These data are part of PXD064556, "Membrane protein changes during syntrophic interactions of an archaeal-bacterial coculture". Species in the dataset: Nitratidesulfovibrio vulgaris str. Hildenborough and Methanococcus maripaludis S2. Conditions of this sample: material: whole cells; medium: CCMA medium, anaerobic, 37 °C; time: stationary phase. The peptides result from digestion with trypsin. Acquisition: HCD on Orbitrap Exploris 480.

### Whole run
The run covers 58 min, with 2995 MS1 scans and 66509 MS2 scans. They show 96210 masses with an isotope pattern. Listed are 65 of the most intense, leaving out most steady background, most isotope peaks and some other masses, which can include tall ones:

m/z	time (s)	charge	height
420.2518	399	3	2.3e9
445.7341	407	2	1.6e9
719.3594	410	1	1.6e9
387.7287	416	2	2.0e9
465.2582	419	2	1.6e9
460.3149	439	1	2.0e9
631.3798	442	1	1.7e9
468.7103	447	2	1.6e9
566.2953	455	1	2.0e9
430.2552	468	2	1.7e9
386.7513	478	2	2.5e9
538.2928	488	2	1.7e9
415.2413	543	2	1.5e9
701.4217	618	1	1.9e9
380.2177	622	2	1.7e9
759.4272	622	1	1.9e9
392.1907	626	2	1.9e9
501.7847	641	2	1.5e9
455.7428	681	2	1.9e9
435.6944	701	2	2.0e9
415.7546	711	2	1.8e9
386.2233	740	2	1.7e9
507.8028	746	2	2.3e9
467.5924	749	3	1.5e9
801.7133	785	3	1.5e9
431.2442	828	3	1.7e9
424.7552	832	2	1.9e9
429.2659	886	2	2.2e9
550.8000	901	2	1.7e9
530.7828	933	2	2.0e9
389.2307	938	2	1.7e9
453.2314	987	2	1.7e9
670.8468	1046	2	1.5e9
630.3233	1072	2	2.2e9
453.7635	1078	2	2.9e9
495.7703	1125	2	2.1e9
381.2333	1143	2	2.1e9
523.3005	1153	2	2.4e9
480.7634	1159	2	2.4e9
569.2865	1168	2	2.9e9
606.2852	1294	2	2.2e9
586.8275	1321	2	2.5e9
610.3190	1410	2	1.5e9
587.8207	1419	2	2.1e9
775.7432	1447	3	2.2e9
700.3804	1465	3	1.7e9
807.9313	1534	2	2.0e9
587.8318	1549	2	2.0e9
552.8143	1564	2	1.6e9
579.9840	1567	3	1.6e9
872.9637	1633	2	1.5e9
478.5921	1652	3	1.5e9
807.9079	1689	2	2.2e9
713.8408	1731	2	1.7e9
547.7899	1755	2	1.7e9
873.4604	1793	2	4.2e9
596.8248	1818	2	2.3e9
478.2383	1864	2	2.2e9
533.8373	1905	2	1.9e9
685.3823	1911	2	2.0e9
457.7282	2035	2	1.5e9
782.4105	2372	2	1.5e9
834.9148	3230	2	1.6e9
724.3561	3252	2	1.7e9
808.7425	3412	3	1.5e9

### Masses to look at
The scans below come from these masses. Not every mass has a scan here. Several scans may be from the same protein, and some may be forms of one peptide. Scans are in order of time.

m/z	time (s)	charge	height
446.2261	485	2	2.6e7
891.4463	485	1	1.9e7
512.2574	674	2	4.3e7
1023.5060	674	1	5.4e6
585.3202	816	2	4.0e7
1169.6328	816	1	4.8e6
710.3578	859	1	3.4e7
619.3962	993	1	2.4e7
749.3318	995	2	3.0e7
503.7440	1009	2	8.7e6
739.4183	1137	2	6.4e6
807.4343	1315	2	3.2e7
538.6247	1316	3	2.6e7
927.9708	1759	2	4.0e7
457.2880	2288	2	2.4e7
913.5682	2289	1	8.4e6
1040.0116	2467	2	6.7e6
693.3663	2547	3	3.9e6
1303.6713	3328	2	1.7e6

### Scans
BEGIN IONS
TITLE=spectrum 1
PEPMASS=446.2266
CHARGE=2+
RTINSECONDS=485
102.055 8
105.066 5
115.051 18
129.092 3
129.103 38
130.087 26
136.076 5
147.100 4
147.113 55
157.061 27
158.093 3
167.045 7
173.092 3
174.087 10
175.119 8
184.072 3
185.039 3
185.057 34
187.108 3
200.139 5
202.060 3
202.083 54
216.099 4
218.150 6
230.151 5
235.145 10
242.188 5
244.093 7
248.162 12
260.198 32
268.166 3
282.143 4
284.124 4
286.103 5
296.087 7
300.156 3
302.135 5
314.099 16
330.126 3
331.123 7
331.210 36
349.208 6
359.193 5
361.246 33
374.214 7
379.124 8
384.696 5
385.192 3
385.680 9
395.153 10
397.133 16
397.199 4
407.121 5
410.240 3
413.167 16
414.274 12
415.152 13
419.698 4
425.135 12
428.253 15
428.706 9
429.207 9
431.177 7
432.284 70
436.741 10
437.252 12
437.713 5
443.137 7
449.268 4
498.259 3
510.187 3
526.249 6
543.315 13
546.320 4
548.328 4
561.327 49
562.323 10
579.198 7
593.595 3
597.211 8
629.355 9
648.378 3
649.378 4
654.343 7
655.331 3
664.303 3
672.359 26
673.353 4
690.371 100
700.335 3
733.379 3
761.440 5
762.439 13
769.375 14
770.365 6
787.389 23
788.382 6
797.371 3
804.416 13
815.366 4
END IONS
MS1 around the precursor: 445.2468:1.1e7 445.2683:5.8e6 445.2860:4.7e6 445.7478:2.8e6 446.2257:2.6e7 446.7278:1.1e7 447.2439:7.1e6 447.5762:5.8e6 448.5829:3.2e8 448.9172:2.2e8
Likeliest peptide: SNEEATIK (high, 99%)
Protein: GAF domain protein (DVU_1682, Q72BF4, Nitratidesulfovibrio vulgaris)
What each peak is:
690.37 y(6)
432.28 y(4)
147.11 y(1)
202.08 b(2)
561.33 y(5)
129.10 y(1)-H2O
185.06 b(2)-NH3
361.25 y(3)
260.20 y(2)
672.36 y(6)-H2O
130.09 y(1)-NH3
787.39 y(7)-NH3
314.10 b(3)-NH3
543.32 y(5)-H2O
804.42 y(7)
414.27 y(4)-H2O
174.09 a(2)
102.06 imm E
244.09 internal NE
331.12 b(3)
431.18 internal EEAT
302.14 internal EAT
437.71 parent-NH3²⁺
242.19 y(2)-H2O
216.10 internal NE-CO
284.12 internal EAT-H2O
173.09 internal AT
184.07 b(2)-H2O

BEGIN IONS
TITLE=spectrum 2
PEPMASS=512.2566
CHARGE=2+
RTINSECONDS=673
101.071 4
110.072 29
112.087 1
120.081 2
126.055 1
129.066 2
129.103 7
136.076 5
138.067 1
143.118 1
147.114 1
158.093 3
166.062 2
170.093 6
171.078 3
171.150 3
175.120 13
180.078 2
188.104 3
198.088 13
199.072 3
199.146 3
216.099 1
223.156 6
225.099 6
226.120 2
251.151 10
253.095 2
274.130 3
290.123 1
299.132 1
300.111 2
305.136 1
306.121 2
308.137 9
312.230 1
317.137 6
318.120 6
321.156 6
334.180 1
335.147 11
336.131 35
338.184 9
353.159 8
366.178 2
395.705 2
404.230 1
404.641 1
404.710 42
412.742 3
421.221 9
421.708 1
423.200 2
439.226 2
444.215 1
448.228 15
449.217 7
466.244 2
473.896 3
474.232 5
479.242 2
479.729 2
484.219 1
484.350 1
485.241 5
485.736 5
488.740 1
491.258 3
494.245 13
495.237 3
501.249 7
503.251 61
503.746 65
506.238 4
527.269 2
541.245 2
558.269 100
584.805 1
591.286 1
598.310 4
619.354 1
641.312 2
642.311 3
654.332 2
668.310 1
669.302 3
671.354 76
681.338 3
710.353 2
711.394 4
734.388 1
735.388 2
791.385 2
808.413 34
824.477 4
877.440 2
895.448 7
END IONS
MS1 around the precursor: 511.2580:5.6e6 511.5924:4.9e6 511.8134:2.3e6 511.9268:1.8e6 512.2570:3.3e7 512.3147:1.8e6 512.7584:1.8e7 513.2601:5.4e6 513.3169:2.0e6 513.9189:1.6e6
Likeliest peptide: QSHLGYYR (high, 99%)
Protein: GAF domain protein (DVU_1682, Q72BF4, Nitratidesulfovibrio vulgaris)
What each peak is:
558.27 y(4)
671.35 y(5)
503.75 parent-NH3²⁺
503.25 parent-H2O²⁺
404.71 y(6)²⁺
336.13 b(3)-NH3
808.41 y(6)
110.07 imm H
448.23 y(7)²⁺
175.12 y(1)
198.09 b(2)-H2O
335.15 b(3)-H2O
338.18 y(2)
353.16 b(3)
895.45 y(7)
501.25 y(3)
449.22 b(4)-NH3
225.10 internal SH
321.16 y(2)-NH3
136.08 imm Y
506.24 b(5)-NH3
101.07 a(1)
669.30 b(6)-NH3
158.09 y(1)-NH3
188.10 a(2)
199.07 b(2)-NH3
654.33 y(5)-NH3
791.39 y(6)-NH3
439.23 y(7)-H2O²⁺
466.24 b(4)
541.25 y(4)-NH3
877.44 y(7)-H2O
216.10 b(2)
112.09 imm R-NH3
334.18 internal LGY
484.22 y(3)-NH3
Probable second peptide in the scan: IHDFEGVDKSTQR (3+, m/z 511.26): b(2) 251.15, b(3) 366.18, y(3) 404.23, y(4) 491.26, y(5) 619.35, y(6) 734.39

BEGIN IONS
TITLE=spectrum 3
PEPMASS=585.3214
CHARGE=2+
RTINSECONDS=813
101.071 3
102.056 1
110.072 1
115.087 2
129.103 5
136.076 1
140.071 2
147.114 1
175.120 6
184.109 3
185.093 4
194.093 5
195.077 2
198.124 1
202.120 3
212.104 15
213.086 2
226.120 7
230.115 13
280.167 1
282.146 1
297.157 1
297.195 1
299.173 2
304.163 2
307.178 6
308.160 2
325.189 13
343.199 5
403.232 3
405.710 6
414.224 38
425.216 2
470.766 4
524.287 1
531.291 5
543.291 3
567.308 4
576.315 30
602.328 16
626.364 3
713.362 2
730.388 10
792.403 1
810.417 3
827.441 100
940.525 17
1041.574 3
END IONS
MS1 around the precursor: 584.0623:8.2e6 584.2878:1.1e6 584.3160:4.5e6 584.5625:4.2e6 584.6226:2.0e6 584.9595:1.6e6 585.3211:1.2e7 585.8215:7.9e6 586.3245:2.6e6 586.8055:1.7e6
Likeliest peptide: QTLPQAQVER (high, 99%)
Protein: GAF domain protein (DVU_1682, Q72BF4, Nitratidesulfovibrio vulgaris)
What each peak is:
827.44 y(7)
414.22 y(7)²⁺
576.32 parent-H2O²⁺
940.53 y(8)
602.33 y(5)
212.10 b(2)-H2O
230.12 b(2)
325.19 b(3)-H2O
730.39 y(6)
226.12 internal PQ
405.71 y(7)-NH3²⁺
175.12 y(1)
343.20 b(3)
531.29 y(4)
470.77 y(8)²⁺
1041.57 y(9)
202.12 a(2)
810.42 y(7)-NH3
101.07 a(1)
403.23 y(3)
213.09 b(2)-NH3
713.36 y(6)-NH3
304.16 y(2)
299.17 internal AQV
425.22 internal PQAQ
297.16 internal PQA
102.06 imm E
198.12 internal PQ-CO
524.29 internal PQAQV

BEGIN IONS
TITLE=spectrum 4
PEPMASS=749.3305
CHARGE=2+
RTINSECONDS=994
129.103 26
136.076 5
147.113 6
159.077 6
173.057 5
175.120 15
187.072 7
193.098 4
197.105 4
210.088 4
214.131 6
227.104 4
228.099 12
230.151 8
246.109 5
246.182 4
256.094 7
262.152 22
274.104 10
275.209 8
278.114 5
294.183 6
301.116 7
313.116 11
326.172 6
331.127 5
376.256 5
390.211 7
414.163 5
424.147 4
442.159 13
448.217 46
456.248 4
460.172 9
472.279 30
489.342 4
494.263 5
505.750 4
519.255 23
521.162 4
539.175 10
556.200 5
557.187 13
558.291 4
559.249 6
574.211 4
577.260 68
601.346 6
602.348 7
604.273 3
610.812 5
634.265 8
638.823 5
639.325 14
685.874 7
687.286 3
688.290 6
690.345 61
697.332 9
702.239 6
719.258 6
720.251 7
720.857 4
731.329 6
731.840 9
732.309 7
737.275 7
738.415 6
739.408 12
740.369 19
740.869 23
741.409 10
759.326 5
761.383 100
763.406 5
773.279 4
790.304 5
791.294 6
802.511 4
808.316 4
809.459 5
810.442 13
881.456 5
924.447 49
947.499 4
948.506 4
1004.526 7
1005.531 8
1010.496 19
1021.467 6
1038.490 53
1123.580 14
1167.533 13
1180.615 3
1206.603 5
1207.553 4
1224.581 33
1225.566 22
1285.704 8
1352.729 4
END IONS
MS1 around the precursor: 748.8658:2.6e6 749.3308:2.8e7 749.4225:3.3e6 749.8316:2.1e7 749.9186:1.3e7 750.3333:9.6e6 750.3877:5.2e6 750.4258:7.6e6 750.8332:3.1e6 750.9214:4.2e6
Likeliest peptide: DGTGENYAIEGESR (high, 99%)
Protein: GAF domain protein (DVU_1682, Q72BF4, Nitratidesulfovibrio vulgaris)
What each peak is:
761.38 y(7)
577.26 y(5)
690.35 y(6)
1038.49 y(9)
924.45 y(8)
448.22 y(4)
262.15 y(2)
175.12 y(1)
442.16 b(5)-H2O
1167.53 y(10)
557.19 b(6)-NH3
313.12 b(4)-H2O
274.10 b(3)
460.17 b(5)
737.28 b(7)
187.07 internal GE
720.25 b(7)-NH3
256.09 b(3)-H2O
301.12 internal GEN
159.08 internal GT
791.29 b(8)-NH3
559.25 y(5)-H2O
1021.47 y(9)-NH3
790.30 b(8)-H2O
173.06 b(2)
278.11 internal NY
246.11 a(3)
556.20 b(6)-H2O
331.13 b(4)
136.08 imm Y
808.32 b(8)
574.21 b(6)
604.27 y(11)-NH3²⁺
Probable second peptide in the scan: GRPAEADIAELTKK (2+, m/z 749.92): y(1) 147.11, b(2) 214.13, y(2) 275.21, y(3) 376.26, y(4) 489.34, b(7) 697.33, y(7) 802.51, b(9) 881.46, b(10) 1010.50, b(11) 1123.58, y(12) 1285.70, b(13) 1352.73

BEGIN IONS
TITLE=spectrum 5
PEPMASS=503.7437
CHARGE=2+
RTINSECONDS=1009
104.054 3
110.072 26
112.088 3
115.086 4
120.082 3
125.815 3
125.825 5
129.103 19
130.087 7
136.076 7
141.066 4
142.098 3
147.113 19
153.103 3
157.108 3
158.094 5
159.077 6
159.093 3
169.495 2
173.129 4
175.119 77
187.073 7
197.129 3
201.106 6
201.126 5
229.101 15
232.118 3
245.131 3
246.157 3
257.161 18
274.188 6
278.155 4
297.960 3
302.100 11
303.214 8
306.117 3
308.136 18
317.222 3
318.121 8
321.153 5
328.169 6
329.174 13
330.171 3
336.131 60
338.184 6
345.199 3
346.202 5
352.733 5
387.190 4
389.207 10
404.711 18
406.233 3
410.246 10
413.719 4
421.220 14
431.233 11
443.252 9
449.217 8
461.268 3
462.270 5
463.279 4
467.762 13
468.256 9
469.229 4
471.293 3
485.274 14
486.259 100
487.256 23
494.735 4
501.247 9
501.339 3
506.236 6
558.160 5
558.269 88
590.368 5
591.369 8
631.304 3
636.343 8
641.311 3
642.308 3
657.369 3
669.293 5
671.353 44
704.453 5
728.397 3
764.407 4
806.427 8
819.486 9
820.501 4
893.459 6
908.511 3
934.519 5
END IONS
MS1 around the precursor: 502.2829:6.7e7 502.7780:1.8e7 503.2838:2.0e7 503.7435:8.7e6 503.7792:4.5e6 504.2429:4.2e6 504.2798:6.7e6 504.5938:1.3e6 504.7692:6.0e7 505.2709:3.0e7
Against scan 2, this peptide measures about 17.03 Da lighter. The peaks in common include that scan's y(1), y(2), y(3), y(4), y(5) and y(6)²⁺. Moved by the same mass: that scan's b(3) to 336.13, b(4) to 449.22.
Likeliest peptide: [-17.0265]-QSHLGYYR (high, 99%)
Protein: GAF domain protein (DVU_1682, Q72BF4, Nitratidesulfovibrio vulgaris)
What each peak is:
558.27 y(4)
175.12 y(1)
336.13 b(3)
671.35 y(5)
110.07 imm H
308.14 a(3)
404.71 y(6)²⁺
421.22 a(4)
501.25 y(3)
318.12 b(3)-H2O
449.22 b(4)
136.08 imm Y
338.18 y(2)
506.24 b(5)
158.09 y(1)-NH3
494.74 parent-H2O²⁺
112.09 imm R-NH3
157.11 y(1)-H2O

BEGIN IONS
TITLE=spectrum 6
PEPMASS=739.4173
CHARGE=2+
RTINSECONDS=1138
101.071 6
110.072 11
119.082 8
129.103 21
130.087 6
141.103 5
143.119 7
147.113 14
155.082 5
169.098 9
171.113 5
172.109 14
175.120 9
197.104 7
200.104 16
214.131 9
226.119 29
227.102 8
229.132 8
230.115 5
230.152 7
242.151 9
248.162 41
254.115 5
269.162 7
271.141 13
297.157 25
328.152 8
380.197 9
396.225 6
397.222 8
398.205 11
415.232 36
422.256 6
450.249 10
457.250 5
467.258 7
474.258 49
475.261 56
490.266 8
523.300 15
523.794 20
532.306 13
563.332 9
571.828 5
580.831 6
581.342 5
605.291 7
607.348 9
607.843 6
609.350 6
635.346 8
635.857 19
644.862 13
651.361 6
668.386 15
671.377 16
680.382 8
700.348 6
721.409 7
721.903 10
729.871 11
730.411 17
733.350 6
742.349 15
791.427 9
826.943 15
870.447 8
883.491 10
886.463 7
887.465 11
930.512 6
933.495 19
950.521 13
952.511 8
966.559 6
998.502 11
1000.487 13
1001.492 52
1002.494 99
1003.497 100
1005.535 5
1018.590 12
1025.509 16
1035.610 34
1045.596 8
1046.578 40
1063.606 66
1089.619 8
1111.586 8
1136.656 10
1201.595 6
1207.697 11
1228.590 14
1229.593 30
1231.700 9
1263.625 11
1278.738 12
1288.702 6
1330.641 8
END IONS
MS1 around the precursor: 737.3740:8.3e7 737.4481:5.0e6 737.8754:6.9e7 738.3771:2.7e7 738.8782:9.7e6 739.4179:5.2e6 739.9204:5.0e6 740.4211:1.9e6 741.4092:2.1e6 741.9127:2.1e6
Likeliest peptide: no reliable match

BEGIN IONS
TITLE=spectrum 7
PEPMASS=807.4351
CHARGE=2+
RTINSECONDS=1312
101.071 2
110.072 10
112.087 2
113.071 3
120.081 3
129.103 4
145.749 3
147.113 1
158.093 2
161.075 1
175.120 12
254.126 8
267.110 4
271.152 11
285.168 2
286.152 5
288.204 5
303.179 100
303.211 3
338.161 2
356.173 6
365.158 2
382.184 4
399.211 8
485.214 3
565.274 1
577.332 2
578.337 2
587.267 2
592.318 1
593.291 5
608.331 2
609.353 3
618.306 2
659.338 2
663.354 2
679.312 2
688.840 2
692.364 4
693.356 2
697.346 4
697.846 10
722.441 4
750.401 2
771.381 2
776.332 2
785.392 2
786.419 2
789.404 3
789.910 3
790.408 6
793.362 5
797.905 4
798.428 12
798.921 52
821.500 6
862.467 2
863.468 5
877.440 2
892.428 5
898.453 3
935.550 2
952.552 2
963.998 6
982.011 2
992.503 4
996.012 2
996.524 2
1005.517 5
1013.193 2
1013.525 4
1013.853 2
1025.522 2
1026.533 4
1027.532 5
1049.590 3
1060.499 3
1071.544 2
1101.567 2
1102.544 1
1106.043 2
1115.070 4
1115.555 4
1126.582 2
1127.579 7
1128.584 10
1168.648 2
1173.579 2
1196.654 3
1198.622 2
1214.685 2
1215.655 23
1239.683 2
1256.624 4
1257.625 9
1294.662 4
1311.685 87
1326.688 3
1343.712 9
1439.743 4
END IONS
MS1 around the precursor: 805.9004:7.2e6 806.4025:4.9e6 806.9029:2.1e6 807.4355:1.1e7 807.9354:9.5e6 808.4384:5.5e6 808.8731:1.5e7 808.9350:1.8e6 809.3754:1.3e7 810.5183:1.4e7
Likeliest peptide: NRQPLLVNNFDQR (high, 99%)
Protein: GAF domain protein (DVU_1682, Q72BF4, Nitratidesulfovibrio vulgaris)
What each peak is:
303.18 y(2)
1311.69 b(11)
798.92 parent-NH3²⁺
1215.66 y(10)
175.12 y(1)
798.43 parent-H2O²⁺
271.15 b(2)
1343.71 y(11)
254.13 b(2)-NH3
399.21 b(3)
821.50 b(7)
892.43 y(7)
286.15 y(2)-NH3
1005.52 y(8)
793.36 y(6)
722.44 b(6)
382.18 b(3)-NH3
1294.66 b(11)-NH3
1439.74 b(12)
120.08 imm F
609.35 b(5)
1326.69 y(11)-NH3
1049.59 b(9)
1196.65 b(10)
935.55 b(8)
1198.62 y(10)-NH3
608.33 y(10)²⁺
285.17 y(2)-H2O
776.33 y(6)-NH3
101.07 imm Q
679.31 y(5)
1101.57 y(9)-NH3
112.09 imm R-NH3
158.09 y(1)-NH3
663.35 y(11)-H2O²⁺
592.32 b(5)-NH3
565.27 y(4)
Probable second peptide in the scan: AFHETYGLDTVTTR (2+, m/z 805.90): b(3) 356.17, b(4) 485.21, y(5) 577.33, y(6) 692.36, y(8) 862.47, y(10) 1126.58

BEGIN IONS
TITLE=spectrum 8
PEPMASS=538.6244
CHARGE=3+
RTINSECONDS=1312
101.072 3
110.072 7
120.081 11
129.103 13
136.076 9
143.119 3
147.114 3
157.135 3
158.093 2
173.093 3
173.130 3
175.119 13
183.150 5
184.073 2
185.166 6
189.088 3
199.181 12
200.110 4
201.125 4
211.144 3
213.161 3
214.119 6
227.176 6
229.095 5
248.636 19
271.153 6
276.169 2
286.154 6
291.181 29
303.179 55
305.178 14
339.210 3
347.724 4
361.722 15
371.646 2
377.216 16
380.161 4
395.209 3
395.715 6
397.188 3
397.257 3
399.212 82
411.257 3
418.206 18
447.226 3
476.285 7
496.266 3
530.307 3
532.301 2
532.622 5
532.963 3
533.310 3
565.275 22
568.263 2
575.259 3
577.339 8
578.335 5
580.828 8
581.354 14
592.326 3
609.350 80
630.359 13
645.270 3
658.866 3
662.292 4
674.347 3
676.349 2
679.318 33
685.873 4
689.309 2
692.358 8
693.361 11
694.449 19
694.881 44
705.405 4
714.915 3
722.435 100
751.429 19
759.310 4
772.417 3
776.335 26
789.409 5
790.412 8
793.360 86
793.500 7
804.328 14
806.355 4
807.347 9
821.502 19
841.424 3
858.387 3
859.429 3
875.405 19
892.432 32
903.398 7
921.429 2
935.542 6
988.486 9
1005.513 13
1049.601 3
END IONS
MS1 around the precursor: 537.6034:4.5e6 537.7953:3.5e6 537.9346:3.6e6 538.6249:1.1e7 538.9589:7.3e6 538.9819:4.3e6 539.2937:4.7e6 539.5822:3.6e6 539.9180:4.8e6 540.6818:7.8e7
Same neutral mass as scan 7, in a different charge state and at about the same time. Shared peaks include that scan's b(9), y(1), y(2), y(4), y(5), y(6), y(7) and y(8).
Likeliest peptide: NRQPLLVNNFDQR (high, 99%)
Protein: GAF domain protein (DVU_1682, Q72BF4, Nitratidesulfovibrio vulgaris)
What each peak is:
722.44 b(6)
793.36 y(6)
399.21 b(3)
609.35 b(5)
303.18 y(2)
679.32 y(5)
892.43 y(7)
776.34 y(6)-NH3
565.28 y(4)
875.41 y(7)-NH3
248.64 b(4)²⁺
821.50 b(7)
418.21 y(3)
361.72 b(6)²⁺
305.18 b(5)²⁺
581.35 a(5)
1005.51 y(8)
175.12 y(1)
199.18 internal LL-CO
120.08 imm F
988.49 y(8)-NH3
214.12 internal VN
227.18 internal LL
271.15 b(2)
185.17 internal LV-CO
935.54 b(8)
286.15 y(2)-NH3
229.10 internal NN
183.15 internal PL-CO
532.62 parent-H2O³⁺
662.29 y(5)-NH3
705.41 b(6)-NH3
200.11 b(3)²⁺
101.07 imm Q
1049.60 b(9)
397.19 y(6)²⁺
592.33 b(5)-NH3
213.16 internal LV
411.26 b(7)²⁺
211.14 internal PL
496.27 b(4)
158.09 y(1)-NH3

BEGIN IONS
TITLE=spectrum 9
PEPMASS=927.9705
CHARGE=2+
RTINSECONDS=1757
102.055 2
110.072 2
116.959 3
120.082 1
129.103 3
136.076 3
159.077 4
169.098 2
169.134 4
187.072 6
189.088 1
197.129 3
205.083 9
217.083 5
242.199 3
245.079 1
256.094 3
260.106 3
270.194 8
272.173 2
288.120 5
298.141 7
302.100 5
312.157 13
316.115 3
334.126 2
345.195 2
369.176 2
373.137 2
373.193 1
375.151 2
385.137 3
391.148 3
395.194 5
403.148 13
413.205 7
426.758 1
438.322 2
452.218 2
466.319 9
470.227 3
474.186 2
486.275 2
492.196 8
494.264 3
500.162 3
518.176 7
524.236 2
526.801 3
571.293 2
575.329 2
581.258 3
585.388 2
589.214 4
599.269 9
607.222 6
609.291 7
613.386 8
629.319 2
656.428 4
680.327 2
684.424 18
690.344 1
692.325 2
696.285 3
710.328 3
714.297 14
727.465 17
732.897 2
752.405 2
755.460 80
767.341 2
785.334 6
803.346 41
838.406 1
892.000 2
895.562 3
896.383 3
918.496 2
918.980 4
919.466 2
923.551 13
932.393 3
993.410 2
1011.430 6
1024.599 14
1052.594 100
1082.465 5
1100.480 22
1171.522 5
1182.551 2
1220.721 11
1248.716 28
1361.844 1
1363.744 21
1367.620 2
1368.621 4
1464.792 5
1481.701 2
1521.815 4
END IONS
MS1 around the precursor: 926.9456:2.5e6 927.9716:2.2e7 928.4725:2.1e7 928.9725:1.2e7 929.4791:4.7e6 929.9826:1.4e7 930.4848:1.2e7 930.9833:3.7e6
Likeliest peptide: RIPVFAAPAEPVDTGEDA (high, 99%)
Protein: GAF domain protein (DVU_1682, Q72BF4, Nitratidesulfovibrio vulgaris)
What each peak is:
1052.59 b(10)
755.46 b(7)
803.35 y(8)
1248.72 b(12)
1100.48 y(11)
1363.74 b(13)
684.42 b(6)
727.47 a(7)
1024.60 a(10)
923.55 b(9)
312.16 internal PVD
403.15 internal DTGE
1220.72 a(12)
599.27 internal PVDTGE
205.08 y(2)
466.32 b(4)
270.19 b(2)
492.20 y(5)
613.39 b(5)
298.14 internal PAE
609.29 internal PAEPVD
413.21 internal PVDT
785.33 y(8)-H2O
607.22 y(6)
187.07 y(2)-H2O
302.10 internal GED
1464.79 b(14)
395.19 internal PAEP
217.08 internal DT
288.12 internal TGE
1082.47 y(11)-H2O
1171.52 y(12)
589.21 y(6)-H2O
169.13 internal PV-CO
656.43 a(6)
1521.82 b(15)
159.08 internal TG
932.39 y(9)
494.26 internal PAEPV
391.15 y(4)
895.56 a(9)
242.20 a(2)
316.12 y(3)-H2O
197.13 internal PV
526.80 b(10)²⁺
470.23 internal PVDTG
373.14 y(4)-H2O
438.32 a(4)
575.33 b(11)²⁺
732.90 b(14)²⁺
752.41 b(15)-H2O²⁺
169.10 internal AP
474.19 y(5)-H2O
334.13 y(3)
585.39 a(5)
102.06 imm E
245.08 internal ED
120.08 imm F
189.09 internal DT-CO
Probable second peptide in the scan: MAGLLGESEQFSGQAEAK (2+, m/z 926.95): b(3) 260.11, b(4) 373.19, b(5) 486.28, y(7) 690.34, y(13) 1367.62

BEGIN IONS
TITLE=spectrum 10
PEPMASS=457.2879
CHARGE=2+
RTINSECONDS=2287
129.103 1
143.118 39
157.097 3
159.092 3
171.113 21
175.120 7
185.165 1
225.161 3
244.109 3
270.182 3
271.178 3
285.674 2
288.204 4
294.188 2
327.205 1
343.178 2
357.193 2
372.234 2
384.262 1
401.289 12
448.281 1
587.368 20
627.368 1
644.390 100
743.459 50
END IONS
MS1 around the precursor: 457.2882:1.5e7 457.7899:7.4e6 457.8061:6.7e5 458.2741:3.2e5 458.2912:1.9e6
Likeliest peptide: GLVGWILR (high, 99%)
Protein: GAF domain protein (DVU_1682, Q72BF4, Nitratidesulfovibrio vulgaris)
What each peak is:
644.39 y(5)
743.46 y(6)
143.12 a(2)
171.11 b(2)
587.37 y(4)
401.29 y(3)
175.12 y(1)
288.20 y(2)
244.11 internal GW
159.09 imm W
270.18 b(3)
157.10 internal VG
271.18 y(2)-NH3
357.19 internal GWI
294.19 y(4)²⁺
343.18 internal VGW
285.67 y(4)-NH3²⁺
372.23 y(6)²⁺
627.37 y(5)-NH3
384.26 y(3)-NH3
129.10 internal VG-CO
448.28 parent-H2O²⁺
327.21 b(4)

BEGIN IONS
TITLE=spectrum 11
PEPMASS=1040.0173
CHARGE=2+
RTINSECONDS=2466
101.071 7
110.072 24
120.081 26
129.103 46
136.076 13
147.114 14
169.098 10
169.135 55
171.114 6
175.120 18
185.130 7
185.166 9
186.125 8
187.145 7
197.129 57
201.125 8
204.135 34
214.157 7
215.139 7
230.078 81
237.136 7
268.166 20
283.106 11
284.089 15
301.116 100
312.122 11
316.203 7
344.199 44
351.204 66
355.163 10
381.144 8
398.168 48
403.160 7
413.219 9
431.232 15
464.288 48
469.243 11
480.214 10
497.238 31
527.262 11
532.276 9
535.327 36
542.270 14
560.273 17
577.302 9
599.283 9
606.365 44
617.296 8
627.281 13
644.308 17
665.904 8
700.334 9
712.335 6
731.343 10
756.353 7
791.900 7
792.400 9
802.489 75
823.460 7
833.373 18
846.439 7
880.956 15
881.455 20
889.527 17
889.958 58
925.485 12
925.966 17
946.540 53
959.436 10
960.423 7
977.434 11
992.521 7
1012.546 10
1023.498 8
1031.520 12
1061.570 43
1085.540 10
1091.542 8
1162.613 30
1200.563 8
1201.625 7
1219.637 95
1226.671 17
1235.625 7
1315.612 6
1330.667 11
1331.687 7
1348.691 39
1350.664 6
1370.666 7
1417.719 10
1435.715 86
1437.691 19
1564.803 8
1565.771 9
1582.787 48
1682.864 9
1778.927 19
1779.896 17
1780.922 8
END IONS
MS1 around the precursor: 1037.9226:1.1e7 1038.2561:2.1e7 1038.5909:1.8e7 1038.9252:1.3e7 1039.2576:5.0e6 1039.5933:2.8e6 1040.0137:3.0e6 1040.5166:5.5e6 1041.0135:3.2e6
Likeliest peptide: NDAPVFSEGTDGSPVAALFGK (high, 99%)
Protein: GAF domain protein (DVU_1682, Q72BF4, Nitratidesulfovibrio vulgaris)
What each peak is:
301.12 b(3)
1219.64 y(13)
1435.72 y(15)
230.08 b(2)
802.49 y(8)
351.20 y(3)
889.96 y(18)²⁺
197.13 internal PV
169.14 internal PV-CO
946.54 y(10)
398.17 b(4)
464.29 y(4)
1582.79 y(16)
129.10 y(1)-H2O
344.20 internal PVF
606.37 y(6)
1061.57 y(11)
1348.69 y(14)
535.33 y(5)
204.14 y(2)
497.24 b(5)
1162.61 y(12)
120.08 imm F
881.46 y(18)-H2O²⁺ M+1
268.17 internal APV
1778.93 y(18)
560.27 internal PVFSE
644.31 b(6)
889.53 y(9)
431.23 internal PVFS
284.09 b(3)-NH3
880.96 y(18)-H2O²⁺
147.11 y(1)
627.28 b(6)-NH3
925.49 y(19)²⁺
1330.67 y(14)-H2O
469.24 a(5)
283.11 b(3)-H2O
480.21 b(5)-NH3
1417.72 y(15)-H2O
731.34 b(7)
169.10 internal AP
1565.77 y(16)-NH3
792.40 y(16)²⁺ M+1
617.30 internal PVFSEG
381.14 b(4)-NH3
186.13 y(2)-H2O
1201.63 y(13)-H2O
791.90 y(16)²⁺
185.13 internal AL
171.11 internal VA

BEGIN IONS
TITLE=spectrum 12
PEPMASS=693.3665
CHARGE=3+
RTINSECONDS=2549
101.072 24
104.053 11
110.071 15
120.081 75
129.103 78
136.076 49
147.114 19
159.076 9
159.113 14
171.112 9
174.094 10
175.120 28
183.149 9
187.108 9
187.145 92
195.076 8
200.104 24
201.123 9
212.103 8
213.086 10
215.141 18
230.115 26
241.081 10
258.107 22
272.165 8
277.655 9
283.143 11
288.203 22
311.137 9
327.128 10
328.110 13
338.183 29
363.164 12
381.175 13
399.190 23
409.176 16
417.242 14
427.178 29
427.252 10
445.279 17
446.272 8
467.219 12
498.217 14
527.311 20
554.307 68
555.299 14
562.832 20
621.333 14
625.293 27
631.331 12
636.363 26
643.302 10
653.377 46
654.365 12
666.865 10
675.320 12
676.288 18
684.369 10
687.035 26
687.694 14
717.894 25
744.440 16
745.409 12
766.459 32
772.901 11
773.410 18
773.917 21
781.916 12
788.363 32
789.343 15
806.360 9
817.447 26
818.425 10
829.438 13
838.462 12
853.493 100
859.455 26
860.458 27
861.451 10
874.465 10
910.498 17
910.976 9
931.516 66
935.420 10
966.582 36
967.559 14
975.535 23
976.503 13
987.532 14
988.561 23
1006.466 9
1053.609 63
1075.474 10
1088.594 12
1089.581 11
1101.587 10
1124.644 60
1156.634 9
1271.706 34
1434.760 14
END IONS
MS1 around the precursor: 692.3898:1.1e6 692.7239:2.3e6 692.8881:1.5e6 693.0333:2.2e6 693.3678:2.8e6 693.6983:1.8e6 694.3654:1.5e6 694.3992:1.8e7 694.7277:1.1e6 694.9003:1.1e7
Likeliest peptide: QESVAQYFASLSLVHELR via the M+1 peak (high, 99%)
Protein: GAF domain protein (DVU_1682, Q72BF4, Nitratidesulfovibrio vulgaris)
What each peak is:
853.49 y(7)
120.08 imm F
554.31 y(4)
1053.61 y(9)
1124.64 y(10)
136.08 imm Y
653.38 y(5)
966.58 y(8)
1271.71 y(11)
766.46 y(6)
788.36 b(7)-H2O
427.18 b(4)-NH3
175.12 y(1)
625.29 b(6)-H2O
230.12 a(2)
636.36 y(11)²⁺
817.45 y(14)²⁺
687.04 parent-H2O³⁺
717.89 y(12)²⁺
101.07 a(1)
200.10 internal AQ
258.11 b(2)
288.20 y(2)
773.92 y(13)-NH3²⁺ M+1
527.31 y(9)²⁺
562.83 y(10)²⁺
773.41 y(13)-NH3²⁺
910.50 y(16)²⁺
110.07 imm H
789.34 b(7)-NH3
498.22 b(5)-NH3
417.24 y(3)
1434.76 y(12)
159.11 internal SV-CO
328.11 b(3)-NH3
781.92 y(13)²⁺
772.90 y(13)-H2O²⁺
241.08 b(2)-NH3
643.30 b(6)
427.25 y(7)²⁺
935.42 b(8)-H2O
327.13 b(3)-H2O
187.11 internal SV
171.11 internal VA
201.12 internal SL
277.66 y(4)²⁺
1006.47 b(9)-H2O
806.36 b(7)
159.08 internal AS

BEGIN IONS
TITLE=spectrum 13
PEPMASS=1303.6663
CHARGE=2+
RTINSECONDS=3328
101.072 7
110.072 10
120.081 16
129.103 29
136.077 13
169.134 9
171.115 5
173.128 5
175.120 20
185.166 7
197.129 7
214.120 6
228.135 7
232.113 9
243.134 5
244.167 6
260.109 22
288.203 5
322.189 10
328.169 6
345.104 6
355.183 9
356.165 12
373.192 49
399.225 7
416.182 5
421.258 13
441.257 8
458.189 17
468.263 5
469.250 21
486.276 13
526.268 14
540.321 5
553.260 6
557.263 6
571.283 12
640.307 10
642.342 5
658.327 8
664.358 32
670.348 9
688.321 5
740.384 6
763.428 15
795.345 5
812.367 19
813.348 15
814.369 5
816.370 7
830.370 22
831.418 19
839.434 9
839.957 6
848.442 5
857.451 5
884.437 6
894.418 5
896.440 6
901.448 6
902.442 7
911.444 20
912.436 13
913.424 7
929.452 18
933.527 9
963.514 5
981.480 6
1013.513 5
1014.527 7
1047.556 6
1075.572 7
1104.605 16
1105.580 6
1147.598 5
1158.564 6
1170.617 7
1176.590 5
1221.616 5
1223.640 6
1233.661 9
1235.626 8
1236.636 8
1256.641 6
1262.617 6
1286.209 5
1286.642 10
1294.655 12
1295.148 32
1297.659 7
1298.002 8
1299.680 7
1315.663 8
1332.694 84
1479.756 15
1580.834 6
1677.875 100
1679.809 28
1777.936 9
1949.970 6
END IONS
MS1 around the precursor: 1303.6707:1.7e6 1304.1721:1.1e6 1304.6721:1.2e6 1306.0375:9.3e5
Likeliest peptide: QMLLGDGDVPTFPMGNGIVGWVFR (fairly high, 90%)
Protein: GAF domain protein (DVU_1682, Q72BF4, Nitratidesulfovibrio vulgaris)
What each peak is:
1677.88 y(15)
1332.69 y(12)
373.19 b(3)
1295.15 parent-NH3²⁺
664.36 y(5)
260.11 b(2)
830.37 b(8)
469.25 b(4)-NH3
175.12 y(1)
911.44 b(9)-H2O
812.37 b(8)-H2O
929.45 b(9)
120.08 imm F
1104.61 y(10)
1479.76 y(13)
813.35 b(8)-NH3
763.43 y(6)
526.27 b(5)-NH3
486.28 b(4)
421.26 y(3)
356.17 b(3)-NH3
1294.66 parent-H2O²⁺
640.31 b(6)-H2O
322.19 y(2)
355.18 b(3)-H2O
839.43 y(15)²⁺
232.11 a(2)
933.53 y(8)
169.13 internal VP-CO
1236.64 y(11) M+1
1235.63 y(11)
658.33 b(6)
1315.66 y(12)-NH3
399.23 internal LLGD
101.07 a(1)
197.13 internal VP
901.45 a(9)
345.10 internal GDGD
740.38 y(13)²⁺
1580.83 y(14)
171.12 internal LG
468.26 b(4)-H2O

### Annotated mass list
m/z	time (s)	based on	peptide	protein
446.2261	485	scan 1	SNEEATIK	GAF domain protein (Q72BF4)
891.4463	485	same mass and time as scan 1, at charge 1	SNEEATIK	GAF domain protein (Q72BF4)
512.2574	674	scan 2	QSHLGYYR	GAF domain protein (Q72BF4)
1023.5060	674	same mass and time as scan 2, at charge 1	QSHLGYYR	GAF domain protein (Q72BF4)
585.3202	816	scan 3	QTLPQAQVER	GAF domain protein (Q72BF4)
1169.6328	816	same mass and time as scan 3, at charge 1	QTLPQAQVER	GAF domain protein (Q72BF4)
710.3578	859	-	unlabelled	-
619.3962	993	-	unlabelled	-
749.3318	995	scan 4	DGTGENYAIEGESR	GAF domain protein (Q72BF4)
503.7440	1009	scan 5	[-17.0265]-QSHLGYYR	GAF domain protein (Q72BF4)
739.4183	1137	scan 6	unlabelled	-
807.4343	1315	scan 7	NRQPLLVNNFDQR	GAF domain protein (Q72BF4)
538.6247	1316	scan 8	NRQPLLVNNFDQR	GAF domain protein (Q72BF4)
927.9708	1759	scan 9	RIPVFAAPAEPVDTGEDA	GAF domain protein (Q72BF4)
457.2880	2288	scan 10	GLVGWILR	GAF domain protein (Q72BF4)
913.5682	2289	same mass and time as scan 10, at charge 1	GLVGWILR	GAF domain protein (Q72BF4)
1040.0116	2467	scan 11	NDAPVFSEGTDGSPVAALFGK	GAF domain protein (Q72BF4)
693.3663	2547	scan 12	QESVAQYFASLSLVHELR via the M+1 peak	GAF domain protein (Q72BF4)
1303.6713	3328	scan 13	QMLLGDGDVPTFPMGNGIVGWVFR	GAF domain protein (Q72BF4)

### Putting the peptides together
- Scans 1, 2, 3, 4, 5, 7, 8, 9, 10, 11, 12 and 13: 10 peptides of GAF domain protein (DVU_1682, Q72BF4, Nitratidesulfovibrio vulgaris). These scans cover residues 58-94, 145-162, 194-252 and 317-344 of its 344 residues.